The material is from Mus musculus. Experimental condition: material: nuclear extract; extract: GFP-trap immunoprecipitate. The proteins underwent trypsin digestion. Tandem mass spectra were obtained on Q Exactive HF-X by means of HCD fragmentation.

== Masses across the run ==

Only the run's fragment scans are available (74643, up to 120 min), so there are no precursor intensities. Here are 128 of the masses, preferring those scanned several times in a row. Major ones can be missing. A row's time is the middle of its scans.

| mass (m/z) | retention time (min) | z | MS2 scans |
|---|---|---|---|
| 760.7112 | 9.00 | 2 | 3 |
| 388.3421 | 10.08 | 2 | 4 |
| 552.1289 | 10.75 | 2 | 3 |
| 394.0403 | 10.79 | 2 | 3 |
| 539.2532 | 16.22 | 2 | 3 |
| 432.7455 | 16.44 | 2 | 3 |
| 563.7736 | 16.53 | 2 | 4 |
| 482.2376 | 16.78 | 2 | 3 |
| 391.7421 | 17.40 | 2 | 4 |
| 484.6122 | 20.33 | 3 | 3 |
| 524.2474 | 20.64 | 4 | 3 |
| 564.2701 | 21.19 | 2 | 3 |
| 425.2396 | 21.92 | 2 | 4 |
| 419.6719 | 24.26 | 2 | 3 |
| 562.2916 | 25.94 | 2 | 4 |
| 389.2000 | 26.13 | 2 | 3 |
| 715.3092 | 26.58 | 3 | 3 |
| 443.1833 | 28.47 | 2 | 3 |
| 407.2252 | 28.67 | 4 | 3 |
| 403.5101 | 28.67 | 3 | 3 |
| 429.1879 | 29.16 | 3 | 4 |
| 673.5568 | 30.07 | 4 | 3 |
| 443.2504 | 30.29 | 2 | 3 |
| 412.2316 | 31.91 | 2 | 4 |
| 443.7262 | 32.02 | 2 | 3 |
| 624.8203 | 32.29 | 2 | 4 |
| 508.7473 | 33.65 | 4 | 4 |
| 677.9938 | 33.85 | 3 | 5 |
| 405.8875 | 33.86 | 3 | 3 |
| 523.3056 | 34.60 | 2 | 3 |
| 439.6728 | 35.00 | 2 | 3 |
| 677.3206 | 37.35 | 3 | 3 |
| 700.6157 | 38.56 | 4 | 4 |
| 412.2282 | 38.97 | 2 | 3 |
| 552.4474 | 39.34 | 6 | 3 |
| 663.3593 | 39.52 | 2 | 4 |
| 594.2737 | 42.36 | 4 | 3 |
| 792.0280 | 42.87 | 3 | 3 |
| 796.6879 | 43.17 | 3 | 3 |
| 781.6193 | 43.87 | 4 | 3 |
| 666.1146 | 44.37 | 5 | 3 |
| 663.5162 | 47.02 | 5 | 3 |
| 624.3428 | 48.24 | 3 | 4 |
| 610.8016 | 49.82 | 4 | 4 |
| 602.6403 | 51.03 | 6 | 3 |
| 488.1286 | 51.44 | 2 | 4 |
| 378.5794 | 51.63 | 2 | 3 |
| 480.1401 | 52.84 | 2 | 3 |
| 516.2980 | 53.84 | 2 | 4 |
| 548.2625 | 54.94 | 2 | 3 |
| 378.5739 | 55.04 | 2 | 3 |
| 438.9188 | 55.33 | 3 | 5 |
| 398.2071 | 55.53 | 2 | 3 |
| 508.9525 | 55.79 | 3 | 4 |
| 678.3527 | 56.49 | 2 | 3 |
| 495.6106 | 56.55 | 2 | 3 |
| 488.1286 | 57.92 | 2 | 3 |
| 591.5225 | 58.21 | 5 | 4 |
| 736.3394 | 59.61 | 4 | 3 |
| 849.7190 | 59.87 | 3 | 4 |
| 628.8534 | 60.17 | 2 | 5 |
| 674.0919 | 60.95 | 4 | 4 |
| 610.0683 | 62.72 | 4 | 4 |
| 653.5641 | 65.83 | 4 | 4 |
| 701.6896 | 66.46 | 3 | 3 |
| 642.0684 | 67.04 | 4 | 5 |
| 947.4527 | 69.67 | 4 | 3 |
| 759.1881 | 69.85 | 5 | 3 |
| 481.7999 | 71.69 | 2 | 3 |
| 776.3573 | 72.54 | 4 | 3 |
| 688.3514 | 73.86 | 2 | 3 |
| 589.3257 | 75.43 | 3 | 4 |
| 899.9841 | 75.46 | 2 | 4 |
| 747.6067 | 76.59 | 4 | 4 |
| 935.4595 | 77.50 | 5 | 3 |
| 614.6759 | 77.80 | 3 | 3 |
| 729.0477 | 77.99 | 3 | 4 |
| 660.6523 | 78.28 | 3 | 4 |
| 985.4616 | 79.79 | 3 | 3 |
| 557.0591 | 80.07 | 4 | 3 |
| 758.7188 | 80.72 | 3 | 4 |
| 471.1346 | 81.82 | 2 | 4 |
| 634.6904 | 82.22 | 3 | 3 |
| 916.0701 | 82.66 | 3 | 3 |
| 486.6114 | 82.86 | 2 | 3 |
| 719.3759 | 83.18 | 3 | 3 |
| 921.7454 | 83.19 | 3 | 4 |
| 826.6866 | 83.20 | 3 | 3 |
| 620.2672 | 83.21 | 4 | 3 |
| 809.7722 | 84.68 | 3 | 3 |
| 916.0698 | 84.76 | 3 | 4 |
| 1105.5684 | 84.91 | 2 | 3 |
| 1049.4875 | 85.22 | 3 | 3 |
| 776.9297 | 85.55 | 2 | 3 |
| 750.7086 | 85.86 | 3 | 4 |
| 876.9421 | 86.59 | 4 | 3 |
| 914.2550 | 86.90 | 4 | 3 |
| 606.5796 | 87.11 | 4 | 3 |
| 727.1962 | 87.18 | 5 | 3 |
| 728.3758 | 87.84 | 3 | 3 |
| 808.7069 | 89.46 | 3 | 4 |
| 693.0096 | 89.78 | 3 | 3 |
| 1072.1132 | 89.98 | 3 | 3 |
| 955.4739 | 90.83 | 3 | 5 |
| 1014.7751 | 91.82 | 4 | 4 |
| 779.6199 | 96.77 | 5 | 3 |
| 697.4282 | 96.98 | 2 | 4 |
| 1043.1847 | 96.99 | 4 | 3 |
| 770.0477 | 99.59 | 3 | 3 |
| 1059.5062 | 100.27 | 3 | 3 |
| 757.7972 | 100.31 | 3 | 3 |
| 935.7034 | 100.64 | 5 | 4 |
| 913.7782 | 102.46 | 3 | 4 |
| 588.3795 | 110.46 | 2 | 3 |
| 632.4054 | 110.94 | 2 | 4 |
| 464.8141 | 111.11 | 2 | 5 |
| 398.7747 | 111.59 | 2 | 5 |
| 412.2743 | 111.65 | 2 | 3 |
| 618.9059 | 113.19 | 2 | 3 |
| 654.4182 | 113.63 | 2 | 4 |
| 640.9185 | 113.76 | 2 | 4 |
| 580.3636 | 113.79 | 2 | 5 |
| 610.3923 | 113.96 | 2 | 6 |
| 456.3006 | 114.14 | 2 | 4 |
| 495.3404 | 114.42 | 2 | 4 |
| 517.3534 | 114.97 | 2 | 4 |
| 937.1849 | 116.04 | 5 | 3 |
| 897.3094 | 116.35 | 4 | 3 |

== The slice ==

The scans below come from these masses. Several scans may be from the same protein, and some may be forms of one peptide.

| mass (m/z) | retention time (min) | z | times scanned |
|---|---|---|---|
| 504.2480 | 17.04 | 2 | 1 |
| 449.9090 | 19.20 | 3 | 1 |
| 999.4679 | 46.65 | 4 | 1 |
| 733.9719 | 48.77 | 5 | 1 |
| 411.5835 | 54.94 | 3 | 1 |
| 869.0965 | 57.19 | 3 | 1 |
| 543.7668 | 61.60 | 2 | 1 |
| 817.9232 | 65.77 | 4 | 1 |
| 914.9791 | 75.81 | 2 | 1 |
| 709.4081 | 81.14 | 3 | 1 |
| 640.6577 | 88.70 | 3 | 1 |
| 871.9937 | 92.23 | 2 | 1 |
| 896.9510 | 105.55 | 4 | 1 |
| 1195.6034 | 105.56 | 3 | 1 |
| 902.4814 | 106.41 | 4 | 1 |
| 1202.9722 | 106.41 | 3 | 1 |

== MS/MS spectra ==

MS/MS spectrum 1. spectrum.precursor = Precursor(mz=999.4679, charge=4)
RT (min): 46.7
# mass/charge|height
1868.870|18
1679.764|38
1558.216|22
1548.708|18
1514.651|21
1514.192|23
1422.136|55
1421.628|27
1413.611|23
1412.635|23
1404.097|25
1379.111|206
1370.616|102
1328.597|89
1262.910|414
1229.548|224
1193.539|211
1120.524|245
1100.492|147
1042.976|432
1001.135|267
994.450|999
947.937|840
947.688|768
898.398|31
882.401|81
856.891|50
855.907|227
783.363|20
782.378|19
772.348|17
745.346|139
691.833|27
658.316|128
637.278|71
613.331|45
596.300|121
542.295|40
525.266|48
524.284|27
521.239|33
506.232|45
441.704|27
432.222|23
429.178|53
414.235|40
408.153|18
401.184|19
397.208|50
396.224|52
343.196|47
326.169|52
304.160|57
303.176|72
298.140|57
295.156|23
Matched peaks: y_2+ +QR at 303.176, y_3+ +E at 432.222, y_5+ +PE at 658.316, y_6+ +S at 745.346, y_7+ +H at 882.401, y_7++ at 441.704, y_12++ at 691.833, y_30++ at 1679.764, y_34+++ at 1262.910, b_5+ at 506.232, b_6+ +M at 637.278, b_11+ at 1193.539, b_26++ at 1421.628, y_14-NH3++ at 783.363, y_28-H2O++ at 1558.216, b_26-H2O++ at 1412.635, b_29-NH3++ at 1548.708, b_26++ isotope at 1422.136
Best candidate: AHPAEMPKEDSTTFANREDSVVAETQLASHSPEEQR, high, 90%

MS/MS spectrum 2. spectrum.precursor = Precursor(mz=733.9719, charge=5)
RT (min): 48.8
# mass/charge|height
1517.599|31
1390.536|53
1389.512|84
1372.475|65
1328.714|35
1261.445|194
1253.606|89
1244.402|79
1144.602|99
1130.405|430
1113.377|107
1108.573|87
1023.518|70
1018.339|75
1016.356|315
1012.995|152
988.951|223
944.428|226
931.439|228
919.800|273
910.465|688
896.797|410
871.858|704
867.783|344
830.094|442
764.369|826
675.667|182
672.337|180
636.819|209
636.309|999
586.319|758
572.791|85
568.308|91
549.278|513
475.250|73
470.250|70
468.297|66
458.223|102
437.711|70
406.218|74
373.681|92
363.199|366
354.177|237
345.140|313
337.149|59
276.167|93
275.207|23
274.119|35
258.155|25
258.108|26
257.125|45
Matched peaks: y_2+ +TR at 276.167, y_3+ +S at 363.199, y_4+ +W at 549.278, y_5+ +S at 636.309, y_6+ +Q at 764.369, b_2+ +RT at 258.155, b_4+ +PL at 468.297, b_8+ at 910.465, b_10++ +PH at 572.791, b_11++ +Q at 636.819, b_12++ +A at 672.337, b_20++ at 1108.573, y_6-H2O++ at 373.681, y_7-H2O++ at 437.711
Best candidate: RTPLPSEEPHQASLSSTLQRPSSLSSQQSWSTR, high, 90%

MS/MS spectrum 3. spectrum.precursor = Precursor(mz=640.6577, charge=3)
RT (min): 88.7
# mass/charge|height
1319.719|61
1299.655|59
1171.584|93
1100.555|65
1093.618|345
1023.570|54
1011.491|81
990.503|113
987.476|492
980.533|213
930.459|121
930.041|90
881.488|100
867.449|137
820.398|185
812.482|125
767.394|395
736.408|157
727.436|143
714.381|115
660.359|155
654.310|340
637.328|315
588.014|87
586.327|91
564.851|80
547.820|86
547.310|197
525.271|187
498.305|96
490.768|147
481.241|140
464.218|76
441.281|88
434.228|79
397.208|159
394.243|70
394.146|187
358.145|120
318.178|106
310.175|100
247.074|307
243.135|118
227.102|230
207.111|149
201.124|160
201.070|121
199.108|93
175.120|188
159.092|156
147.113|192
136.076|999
Matched peaks: y_1+ +K at 147.113, y_2+ +Y at 310.175, y_3+ +S at 397.208, y_3++ at 199.108, y_4+ +Q at 525.271, y_5+ +E at 654.310, y_6+ +L at 767.394, y_7+ +Y at 930.459, y_8+ +G at 987.476, y_9+ +L at 1100.555, y_10+ +A at 1171.584, y_11+ +Q at 1299.655, y_12++ +K at 714.381, b_2+ +MD at 247.074, b_3+ +F at 394.146, b_7+ at 820.398, b_9+ +LG at 990.503, internal LE at 243.135, internal KQAL at 441.281, immonium Y at 136.076
Best candidate: MDFVKQALGYLEQSYK, very high, 99%

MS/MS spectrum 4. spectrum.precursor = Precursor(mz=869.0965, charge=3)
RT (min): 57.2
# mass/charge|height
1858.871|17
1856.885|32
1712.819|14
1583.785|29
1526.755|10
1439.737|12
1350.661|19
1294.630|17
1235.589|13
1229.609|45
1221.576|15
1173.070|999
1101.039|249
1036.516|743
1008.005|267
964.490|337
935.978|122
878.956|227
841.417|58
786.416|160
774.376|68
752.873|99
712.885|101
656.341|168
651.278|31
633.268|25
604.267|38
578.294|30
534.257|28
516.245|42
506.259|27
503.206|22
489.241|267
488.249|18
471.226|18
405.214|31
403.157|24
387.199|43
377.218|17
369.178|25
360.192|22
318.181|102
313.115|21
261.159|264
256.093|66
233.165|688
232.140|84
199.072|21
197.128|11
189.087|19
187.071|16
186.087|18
Matched peaks: y_2+ +GR at 232.140, y_4+ +QE at 489.241, y_5+ +D at 604.267, y_7+ +AV at 774.376, y_11++ at 578.294, y_12++ +R at 656.341, y_13++ +L at 712.885, y_14++ +F at 786.416, y_16++ +GQ at 878.956, y_17++ +N at 935.978, y_18++ +G at 964.490, y_19++ +S at 1008.005, y_20++ +G at 1036.516, y_21++ +E at 1101.039, y_23++ +GS at 1173.070, y_24++ +L at 1229.609, b_2+ +FL at 261.159, b_3+ +G at 318.181, b_4+ +S at 405.214, b_5+ +E at 534.257, y_4-H2O+ at 471.226, b_4-H2O+ at 387.199, b_5-H2O+ at 516.245, a_2+ at 233.165, a_4+ at 377.218, a_5+ at 506.259, internal GQ at 186.087, internal EG at 187.071
Best candidate: FLGSEGSGNGQFLRPQGVAVDQEGR, very high, 99%

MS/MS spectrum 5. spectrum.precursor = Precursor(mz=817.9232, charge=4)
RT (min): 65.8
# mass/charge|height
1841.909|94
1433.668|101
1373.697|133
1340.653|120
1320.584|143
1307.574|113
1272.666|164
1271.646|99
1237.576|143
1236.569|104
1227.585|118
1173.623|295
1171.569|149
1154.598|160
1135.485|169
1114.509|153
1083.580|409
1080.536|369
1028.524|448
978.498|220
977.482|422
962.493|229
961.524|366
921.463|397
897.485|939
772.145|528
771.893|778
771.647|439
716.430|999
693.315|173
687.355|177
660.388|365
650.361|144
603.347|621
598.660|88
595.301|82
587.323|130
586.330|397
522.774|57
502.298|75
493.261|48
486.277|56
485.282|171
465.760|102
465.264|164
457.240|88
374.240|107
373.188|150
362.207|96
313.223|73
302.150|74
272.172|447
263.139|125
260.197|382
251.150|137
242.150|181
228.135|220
Matched peaks: y_2+ +IK at 260.197, y_8++ at 465.264, y_9++ +D at 522.774, y_11+ +VE at 1272.666, y_12+ +T at 1373.697, y_12++ at 687.355, y_17+++ at 650.361, y_26+++ at 1028.524, y_26++++ at 771.647, b_8+ at 962.493, b_11+ +NED at 1320.584, b_12+ +L at 1433.668, y_26++++ isotope at 771.893, y_26++++ 2nd isotope at 772.145
Best candidate: GKPNWEHLNEDLHVLITVEDAQNRAEIK, high, 90%

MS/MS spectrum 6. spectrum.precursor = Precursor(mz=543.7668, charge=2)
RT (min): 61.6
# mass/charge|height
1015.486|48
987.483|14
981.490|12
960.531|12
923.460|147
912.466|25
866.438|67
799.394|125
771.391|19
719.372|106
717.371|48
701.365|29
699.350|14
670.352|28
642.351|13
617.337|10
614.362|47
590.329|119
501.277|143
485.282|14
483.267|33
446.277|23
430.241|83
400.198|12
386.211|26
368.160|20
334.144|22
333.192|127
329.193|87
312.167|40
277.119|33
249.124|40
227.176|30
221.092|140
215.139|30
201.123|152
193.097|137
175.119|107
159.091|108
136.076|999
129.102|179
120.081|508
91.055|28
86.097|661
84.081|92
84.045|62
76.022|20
Matched peaks: y_2+ +WK at 333.192, y_3+ +L at 446.277, y_5+ +GS at 590.329, y_6+ +E at 719.372, y_7+ +F at 866.438, y_8+ +G at 923.460, b_2+ +YG at 221.092, b_3+ +F at 368.160, y_1-H2O+ at 129.102, y_6-H2O+ at 701.365, a_2+ at 193.097, internal SL at 201.123, internal FE-CO at 249.124, internal FE at 277.119, immonium E-H2O at 84.045, immonium K-NH3 at 84.081, immonium L/I at 86.097, immonium F at 120.081, immonium Y at 136.076, immonium W at 159.091
Best candidate: YGFEGSLWK, very high, 99%
Further peaks fit a co-eluting peptide: DLERGVEICIATPGR, 3+, precursor 543.62. Ions: y_1+ at 175.119, y_3+ at 329.193, y_4+ at 430.241, y_5+ at 501.277, y_6+ at 614.362, b_6+ at 670.352, y_7+ at 717.371, b_7+ at 799.394, b_9+ at 1015.486

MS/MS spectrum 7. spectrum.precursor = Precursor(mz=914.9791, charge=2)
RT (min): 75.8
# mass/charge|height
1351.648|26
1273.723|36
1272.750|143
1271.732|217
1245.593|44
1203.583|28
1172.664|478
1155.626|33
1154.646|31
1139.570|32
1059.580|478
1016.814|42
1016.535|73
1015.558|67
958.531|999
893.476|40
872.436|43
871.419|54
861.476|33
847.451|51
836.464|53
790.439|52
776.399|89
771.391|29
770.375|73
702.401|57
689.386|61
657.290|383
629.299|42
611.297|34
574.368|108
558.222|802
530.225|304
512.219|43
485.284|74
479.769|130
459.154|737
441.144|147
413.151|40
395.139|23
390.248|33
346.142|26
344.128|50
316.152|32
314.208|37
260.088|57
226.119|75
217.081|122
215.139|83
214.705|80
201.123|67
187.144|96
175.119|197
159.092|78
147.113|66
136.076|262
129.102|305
Matched peaks: y_1+ +R at 175.119, y_3+ +KS at 390.248, y_5+ +AL at 574.368, y_7+ +TD at 790.439, y_8+ +A at 861.476, y_9+ +P at 958.531, y_9++ at 479.769, y_10+ +T at 1059.580, y_11+ +L at 1172.664, y_12+ +V at 1271.732, b_3+ +[Gln->pyro-Glu]-QMT at 344.128, b_4+ +D at 459.154, b_5+ +V at 558.222, b_6+ +V at 657.290, b_7+ +L at 770.375, b_8+ +T at 871.419, y_11-H2O+ at 1154.646, y_11-NH3+ at 1155.626, b_4-H2O+ at 441.144, a_5+ at 530.225, a_6+ at 629.299, internal LT-CO at 187.144, internal LT at 215.139, internal TD at 217.081, internal VLT at 314.208, internal TDV at 316.152
Best candidate: [Gln->pyro-Glu]-QMTDVVLTPATDALKSR, very high, 99%

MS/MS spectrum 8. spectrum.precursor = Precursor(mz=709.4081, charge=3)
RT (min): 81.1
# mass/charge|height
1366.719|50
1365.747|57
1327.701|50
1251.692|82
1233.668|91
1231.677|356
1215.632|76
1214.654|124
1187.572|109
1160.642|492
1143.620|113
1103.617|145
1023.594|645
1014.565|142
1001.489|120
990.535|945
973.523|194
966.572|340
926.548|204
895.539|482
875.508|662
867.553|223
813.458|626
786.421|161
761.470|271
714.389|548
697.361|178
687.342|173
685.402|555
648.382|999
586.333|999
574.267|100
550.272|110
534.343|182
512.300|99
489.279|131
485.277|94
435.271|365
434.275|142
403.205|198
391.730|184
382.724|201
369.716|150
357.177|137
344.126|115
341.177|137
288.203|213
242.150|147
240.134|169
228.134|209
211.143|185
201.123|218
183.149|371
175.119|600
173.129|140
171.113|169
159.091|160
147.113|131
Matched peaks: y_1+ +R at 175.119, y_2+ +L at 288.203, y_3+ +F at 435.271, y_4+ +V at 534.343, y_5+ +N at 648.382, y_6+ +I at 761.470, y_7+ +N at 875.508, y_8+ +D at 990.535, y_9+ +L at 1103.617, y_10+ +G at 1160.642, y_11+ +A at 1231.677, b_2+ +IN at 228.134, b_6+ at 685.402, b_7++ +P at 391.730, b_8+ +I at 895.539, b_9+ +A at 966.572, b_10+ +G at 1023.594, b_10++ at 512.300, b_13+ +LDN at 1365.747, y_10-NH3+ at 1143.620, y_11-NH3+ at 1214.654, b_7-H2O++ at 382.724, internal GL at 171.113, internal LS-CO at 173.129, internal PI-CO at 183.149, internal LS at 201.123, internal PI at 211.143, internal IAG at 242.150, internal AGLD at 357.177
Best candidate: INRLSTPIAGLDNINVFLR, very high, 99%

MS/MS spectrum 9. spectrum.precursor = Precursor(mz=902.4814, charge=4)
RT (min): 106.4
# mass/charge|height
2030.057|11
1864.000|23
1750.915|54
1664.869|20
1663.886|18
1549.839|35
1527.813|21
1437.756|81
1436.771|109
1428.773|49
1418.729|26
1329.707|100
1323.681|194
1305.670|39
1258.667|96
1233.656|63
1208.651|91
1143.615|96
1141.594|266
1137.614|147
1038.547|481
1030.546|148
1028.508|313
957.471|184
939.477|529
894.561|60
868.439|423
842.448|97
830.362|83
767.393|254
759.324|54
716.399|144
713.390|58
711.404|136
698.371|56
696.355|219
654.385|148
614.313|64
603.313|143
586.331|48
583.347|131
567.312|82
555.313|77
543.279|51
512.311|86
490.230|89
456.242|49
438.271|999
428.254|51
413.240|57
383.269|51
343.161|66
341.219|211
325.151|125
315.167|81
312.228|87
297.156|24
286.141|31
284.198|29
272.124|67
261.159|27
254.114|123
Matched peaks: y_3+ +PPK at 341.219, y_4+ +P at 438.271, y_5+ +E at 567.312, y_6+ +E at 696.355, y_7+ +A at 767.393, y_8+ +T at 868.439, y_9+ +A at 939.477, y_10+ +V at 1038.547, y_11+ +V at 1137.614, y_12+ +A at 1208.651, y_13+ +D at 1323.681, y_14+ +L at 1436.771, y_15+ +L at 1549.839, y_16+ +N at 1663.886, y_17+ +S at 1750.915, y_18+ +L at 1864.000, y_24++ at 1233.656, b_3+ +VVL at 312.228, b_4+ +A at 383.269, b_5+ +E at 512.311, b_6+ +A at 583.347, b_7+ +A at 654.385, b_8+ +G at 711.404, b_9+ +M at 842.448, b_10+ +D at 957.471, b_11+ +A at 1028.508, b_12+ +L at 1141.594, y_13-H2O+ at 1305.670, internal AEA-H2O at 254.114, internal FL at 261.159, internal AEA at 272.124, internal VLA at 284.198, internal DAV at 286.141, internal LSN-H2O at 297.156, internal LSN at 315.167, internal AEAA at 343.161, internal VLAE at 413.240, internal NLLD at 456.242, internal PSSAF at 490.230, internal PSSAFL at 603.313
Best candidate: VVLAEAAGMDALPSSAFLLSNLLDAVVATAEEPPPK, very high, 99%

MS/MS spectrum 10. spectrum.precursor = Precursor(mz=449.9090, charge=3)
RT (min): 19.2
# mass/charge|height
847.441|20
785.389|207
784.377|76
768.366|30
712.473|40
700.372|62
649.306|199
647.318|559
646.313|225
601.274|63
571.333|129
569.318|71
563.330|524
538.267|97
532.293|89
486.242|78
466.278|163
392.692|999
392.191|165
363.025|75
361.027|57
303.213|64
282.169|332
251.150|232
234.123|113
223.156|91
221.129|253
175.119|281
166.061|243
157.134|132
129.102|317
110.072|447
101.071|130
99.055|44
Matched peaks: y_1+ +R at 175.119, y_2+ +K at 303.213, y_3+ +Y at 466.278, y_4+ +P at 563.330, y_4++ at 282.169, b_5+ at 569.318, b_7+ +TD at 785.389, b_7-NH3+ at 768.366, a_2+ at 157.134, internal RNNT at 486.242
Best candidate: ALRNNTDPYKR, very high, 99%

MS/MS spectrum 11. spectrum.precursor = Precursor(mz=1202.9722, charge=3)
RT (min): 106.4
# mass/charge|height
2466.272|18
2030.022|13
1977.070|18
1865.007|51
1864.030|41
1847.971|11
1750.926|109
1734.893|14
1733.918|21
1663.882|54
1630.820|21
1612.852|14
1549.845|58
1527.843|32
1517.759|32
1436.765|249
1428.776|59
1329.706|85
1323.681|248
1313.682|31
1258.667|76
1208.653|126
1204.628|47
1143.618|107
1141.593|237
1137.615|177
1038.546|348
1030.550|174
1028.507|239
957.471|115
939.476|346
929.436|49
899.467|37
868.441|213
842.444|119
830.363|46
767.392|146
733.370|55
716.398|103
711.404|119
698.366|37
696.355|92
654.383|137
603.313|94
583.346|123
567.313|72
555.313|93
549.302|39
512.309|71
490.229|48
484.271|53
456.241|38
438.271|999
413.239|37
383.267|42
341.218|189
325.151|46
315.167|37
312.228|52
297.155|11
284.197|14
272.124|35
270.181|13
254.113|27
Same neutral mass as scan 9, at another charge and at about the same time. Shared peaks include that scan's y_10+, y_11+, y_12+, y_13+, y_14+, y_15+, y_16+ and y_17+.
Matched peaks: y_3+ +PPK at 341.218, y_4+ +P at 438.271, y_5+ +E at 567.313, y_6+ +E at 696.355, y_7+ +A at 767.392, y_8+ +T at 868.441, y_9+ +A at 939.476, y_10+ +V at 1038.546, y_11+ +V at 1137.615, y_12+ +A at 1208.653, y_13+ +D at 1323.681, y_14+ +L at 1436.765, y_15+ +L at 1549.845, y_16+ +N at 1663.882, y_17+ +S at 1750.926, b_3+ +VVL at 312.228, b_4+ +A at 383.267, b_5+ +E at 512.309, b_6+ +A at 583.346, b_7+ +A at 654.383, b_8+ +G at 711.404, b_9+ +M at 842.444, b_10+ +D at 957.471, b_11+ +A at 1028.507, b_12+ +L at 1141.593, b_17+ at 1630.820, y_5-H2O+ at 549.302, internal AEA-H2O at 254.113, internal AVV at 270.181, internal AEA at 272.124, internal VLA at 284.197, internal LSN-H2O at 297.155, internal LSN at 315.167, internal VLAE at 413.239, internal PSSAF at 490.229, internal PSSAFL at 603.313
Best candidate: VVLAEAAGMDALPSSAFLLSNLLDAVVATAEEPPPK, very high, 99%

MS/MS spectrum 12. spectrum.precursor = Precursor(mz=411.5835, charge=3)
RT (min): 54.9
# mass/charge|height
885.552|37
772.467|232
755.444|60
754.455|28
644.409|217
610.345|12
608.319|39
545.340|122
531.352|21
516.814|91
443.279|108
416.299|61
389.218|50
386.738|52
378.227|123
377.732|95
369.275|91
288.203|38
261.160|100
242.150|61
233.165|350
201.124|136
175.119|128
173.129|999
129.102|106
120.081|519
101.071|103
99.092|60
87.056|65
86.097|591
Matched peaks: y_1+ +R at 175.119, y_2+ +L at 288.203, y_3+ +K at 416.299, y_4+ +E at 545.340, y_5+ +V at 644.409, y_6+ +Q at 772.467, y_6++ at 386.738, y_7+ +L at 885.552, y_7++ at 443.279, y_8++ +F at 516.814, b_2+ +SL at 201.124, y_6-H2O+ at 754.455, y_6-NH3+ at 755.444, y_6-H2O++ at 377.732, y_6-NH3++ at 378.227, a_2+ at 173.129, internal LF-CO at 233.165, internal LQ at 242.150, internal LF at 261.160, internal FLQ at 389.218, immonium L/I at 86.097, immonium Q at 101.071, immonium F at 120.081
Best candidate: SLFLQVEKLR, very high, 99%

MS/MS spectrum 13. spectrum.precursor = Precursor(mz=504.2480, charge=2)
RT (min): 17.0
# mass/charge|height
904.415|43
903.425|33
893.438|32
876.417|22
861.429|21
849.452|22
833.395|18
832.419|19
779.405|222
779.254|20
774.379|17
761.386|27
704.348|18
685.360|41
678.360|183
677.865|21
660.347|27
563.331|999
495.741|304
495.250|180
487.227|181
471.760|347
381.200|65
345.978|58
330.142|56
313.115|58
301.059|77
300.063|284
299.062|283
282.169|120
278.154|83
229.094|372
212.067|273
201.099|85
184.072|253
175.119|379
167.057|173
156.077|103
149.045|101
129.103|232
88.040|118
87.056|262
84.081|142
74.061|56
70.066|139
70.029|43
Compared with scan 10, this peptide measures about 340.22 Da lighter. The peaks in common include scan 10's y_1+, y_4+ and y_4++. Shifted by that mass: that scan's b_5+ to 229.094 (b_2+ here).
Matched peaks: y_1+ +R at 175.119, y_4+ +PYK at 563.331, y_4++ at 282.169, y_5+ +D at 678.360, y_6+ +T at 779.405, b_2+ +NN at 229.094, b_3+ +T at 330.142, y_5-H2O+ at 660.347, y_6-H2O++ at 381.200, y_7-NH3+ at 876.417, b_2-NH3+ at 212.067, b_3-NH3+ at 313.115, a_1+ at 87.056, a_2+ at 201.099, parent-H2O++ at 495.250, parent-NH3++ at 495.741, immonium P at 70.066, immonium T at 74.061, immonium K-NH3 at 84.081, immonium D at 88.040
Best candidate: NNTDPYKR, very high, 99%

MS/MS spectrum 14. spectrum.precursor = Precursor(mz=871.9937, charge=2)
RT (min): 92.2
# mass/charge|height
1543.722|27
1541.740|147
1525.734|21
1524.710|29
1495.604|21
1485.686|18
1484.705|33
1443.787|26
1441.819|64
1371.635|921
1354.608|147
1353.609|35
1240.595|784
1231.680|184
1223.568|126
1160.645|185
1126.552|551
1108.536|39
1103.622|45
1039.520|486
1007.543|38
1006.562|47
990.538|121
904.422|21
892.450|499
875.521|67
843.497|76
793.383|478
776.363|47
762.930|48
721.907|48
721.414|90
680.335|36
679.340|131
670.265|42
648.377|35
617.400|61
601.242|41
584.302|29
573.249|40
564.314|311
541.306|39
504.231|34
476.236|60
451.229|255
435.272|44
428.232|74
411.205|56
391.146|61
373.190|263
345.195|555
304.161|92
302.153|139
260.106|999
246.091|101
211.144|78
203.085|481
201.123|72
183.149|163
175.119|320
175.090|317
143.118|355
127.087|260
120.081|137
Against scan 8, this peptide measures about 383.23 Da lighter. The peaks in common include scan 8's y_1+, y_3+, y_5+, y_8+, y_9+, y_10+ and y_11+.
Matched peaks: y_1+ +R at 175.119, y_3+ +FL at 435.272, y_5+ +NV at 648.377, y_8+ +DNI at 990.538, y_9+ +L at 1103.622, y_10+ +G at 1160.645, y_11+ +A at 1231.680, y_13+ +PI at 1441.819, y_13++ at 721.414, b_2+ +LS at 201.123, y_14-H2O++ at 762.930, immonium F at 120.081
Best candidate: LSTPIAGLDNINVFLR, high, 90%

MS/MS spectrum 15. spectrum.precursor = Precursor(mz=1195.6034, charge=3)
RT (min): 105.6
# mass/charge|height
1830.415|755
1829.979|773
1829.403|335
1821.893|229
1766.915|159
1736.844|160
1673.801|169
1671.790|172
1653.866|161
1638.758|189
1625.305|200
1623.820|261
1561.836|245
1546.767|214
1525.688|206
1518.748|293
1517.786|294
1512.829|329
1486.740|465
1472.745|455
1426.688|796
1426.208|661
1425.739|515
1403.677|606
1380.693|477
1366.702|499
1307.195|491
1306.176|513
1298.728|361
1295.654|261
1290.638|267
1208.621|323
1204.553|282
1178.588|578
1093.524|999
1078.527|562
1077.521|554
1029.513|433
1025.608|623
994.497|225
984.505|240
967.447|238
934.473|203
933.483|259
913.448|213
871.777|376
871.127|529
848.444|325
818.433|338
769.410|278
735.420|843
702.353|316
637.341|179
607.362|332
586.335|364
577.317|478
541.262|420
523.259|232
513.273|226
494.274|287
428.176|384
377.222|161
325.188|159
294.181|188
Matched peaks: y_3+ +MVK at 377.222, y_8+ at 967.447, y_11+ +KSI at 1295.654, y_13+ +DD at 1525.688, y_14+ +L at 1638.758, b_5+ at 494.274, b_6+ +L at 607.362, b_7+ +Q at 735.420, b_12++ at 637.341, b_14-NH3+ at 1472.745
Best candidate: IVSGHLQPNLVDLCASVAELDDKSISDMWAMVK, high, 90%

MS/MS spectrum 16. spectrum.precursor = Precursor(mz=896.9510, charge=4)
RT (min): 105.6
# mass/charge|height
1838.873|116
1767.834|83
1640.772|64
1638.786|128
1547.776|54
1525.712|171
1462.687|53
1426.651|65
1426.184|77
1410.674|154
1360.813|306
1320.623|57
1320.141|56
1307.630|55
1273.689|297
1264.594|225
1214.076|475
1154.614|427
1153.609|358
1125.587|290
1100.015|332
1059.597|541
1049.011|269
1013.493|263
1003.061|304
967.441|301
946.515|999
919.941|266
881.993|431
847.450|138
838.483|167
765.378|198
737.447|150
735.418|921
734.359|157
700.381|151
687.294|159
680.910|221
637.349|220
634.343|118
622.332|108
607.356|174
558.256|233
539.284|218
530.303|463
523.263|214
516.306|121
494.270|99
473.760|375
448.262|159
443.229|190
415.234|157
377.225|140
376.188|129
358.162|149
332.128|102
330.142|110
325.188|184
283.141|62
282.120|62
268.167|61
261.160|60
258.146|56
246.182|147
The same neutral mass as scan 15, at another charge and at about the same time. Shared peaks include that scan's b_5+, b_6+, b_7+, b_12++, y_3+, y_8+, y_13+ and y_14+.
Matched peaks: y_2+ +VK at 246.182, y_3+ +M at 377.225, y_4+ +A at 448.262, y_5+ +W at 634.343, y_6+ +M at 765.378, y_8+ +SD at 967.441, y_12+ at 1410.674, y_13+ +D at 1525.712, y_14+ +L at 1638.786, y_15+ +E at 1767.834, y_16+ +A at 1838.873, y_16++ at 919.941, y_20++ at 1100.015, y_22++ +DL at 1214.076, y_24++ +LV at 1320.141, b_5+ at 494.270, b_6+ +L at 607.356, b_7+ +Q at 735.418, b_9+ +PN at 946.515, b_9++ at 473.760, b_10+ +L at 1059.597, b_10++ at 530.303, b_12+ +VD at 1273.689, b_12++ at 637.349, internal ASV at 258.146, internal SGH at 282.120, internal PNL at 325.188, internal DLC at 332.128, internal ELD at 358.162, internal PNLVD at 539.284
Best candidate: IVSGHLQPNLVDLCASVAELDDKSISDMWAMVK, very high, 99%

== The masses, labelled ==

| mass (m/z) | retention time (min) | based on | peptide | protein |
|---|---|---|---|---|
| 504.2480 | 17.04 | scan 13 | NNTDPYKR | Nup93 |
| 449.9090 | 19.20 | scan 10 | ALRNNTDPYKR | Nup93 |
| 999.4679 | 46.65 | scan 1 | AHPAEMPKEDSTTFANREDSVVAETQLASHSPEEQR | Lmo7 |
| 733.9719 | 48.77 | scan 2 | RTPLPSEEPHQASLSSTLQRPSSLSSQQSWSTR | Lmo7 |
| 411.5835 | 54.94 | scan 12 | SLFLQVEKLR | Trim71 |
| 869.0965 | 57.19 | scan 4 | FLGSEGSGNGQFLRPQGVAVDQEGR | Trim71 |
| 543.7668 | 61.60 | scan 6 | YGFEGSLWK | Trim71 |
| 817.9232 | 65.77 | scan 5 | GKPNWEHLNEDLHVLITVEDAQNRAEIK | Qki |
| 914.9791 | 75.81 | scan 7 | [Gln->pyro-Glu]-QMTDVVLTPATDALKSR | Nup93 |
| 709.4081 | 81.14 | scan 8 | INRLSTPIAGLDNINVFLR | Lmo7 |
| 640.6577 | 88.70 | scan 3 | MDFVKQALGYLEQSYK | Nup93 |
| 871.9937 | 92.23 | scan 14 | LSTPIAGLDNINVFLR | Lmo7 |
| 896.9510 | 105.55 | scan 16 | IVSGHLQPNLVDLCASVAELDDKSISDMWAMVK | Nup93 |
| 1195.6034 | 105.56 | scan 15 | IVSGHLQPNLVDLCASVAELDDKSISDMWAMVK | Nup93 |
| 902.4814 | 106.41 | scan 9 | VVLAEAAGMDALPSSAFLLSNLLDAVVATAEEPPPK | Trim71 |
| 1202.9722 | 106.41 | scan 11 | VVLAEAAGMDALPSSAFLLSNLLDAVVATAEEPPPK | Trim71 |

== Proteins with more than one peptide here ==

- Scans 1, 2, 8 and 14: 4 peptides of LIM domain only 7 (Lmo7, E9PYF4). These scans cover residues 60-78, 783-818 and 849-881 of its 1699 residues.
- Scans 3, 7, 10, 13, 15 and 16: 5 peptides of Nuclear pore complex protein Nup93 (Nup93, Q8BJ71). These scans cover residues 196-245, 252-267 and 378-388 of its 819 residues.
- Scans 4, 6, 9, 11 and 12: 4 peptides of E3 ubiquitin-protein ligase TRIM71 (Trim71, Q1PSW8). These scans cover residues 97-132, 383-392, 724-732 and 770-794 of its 855 residues.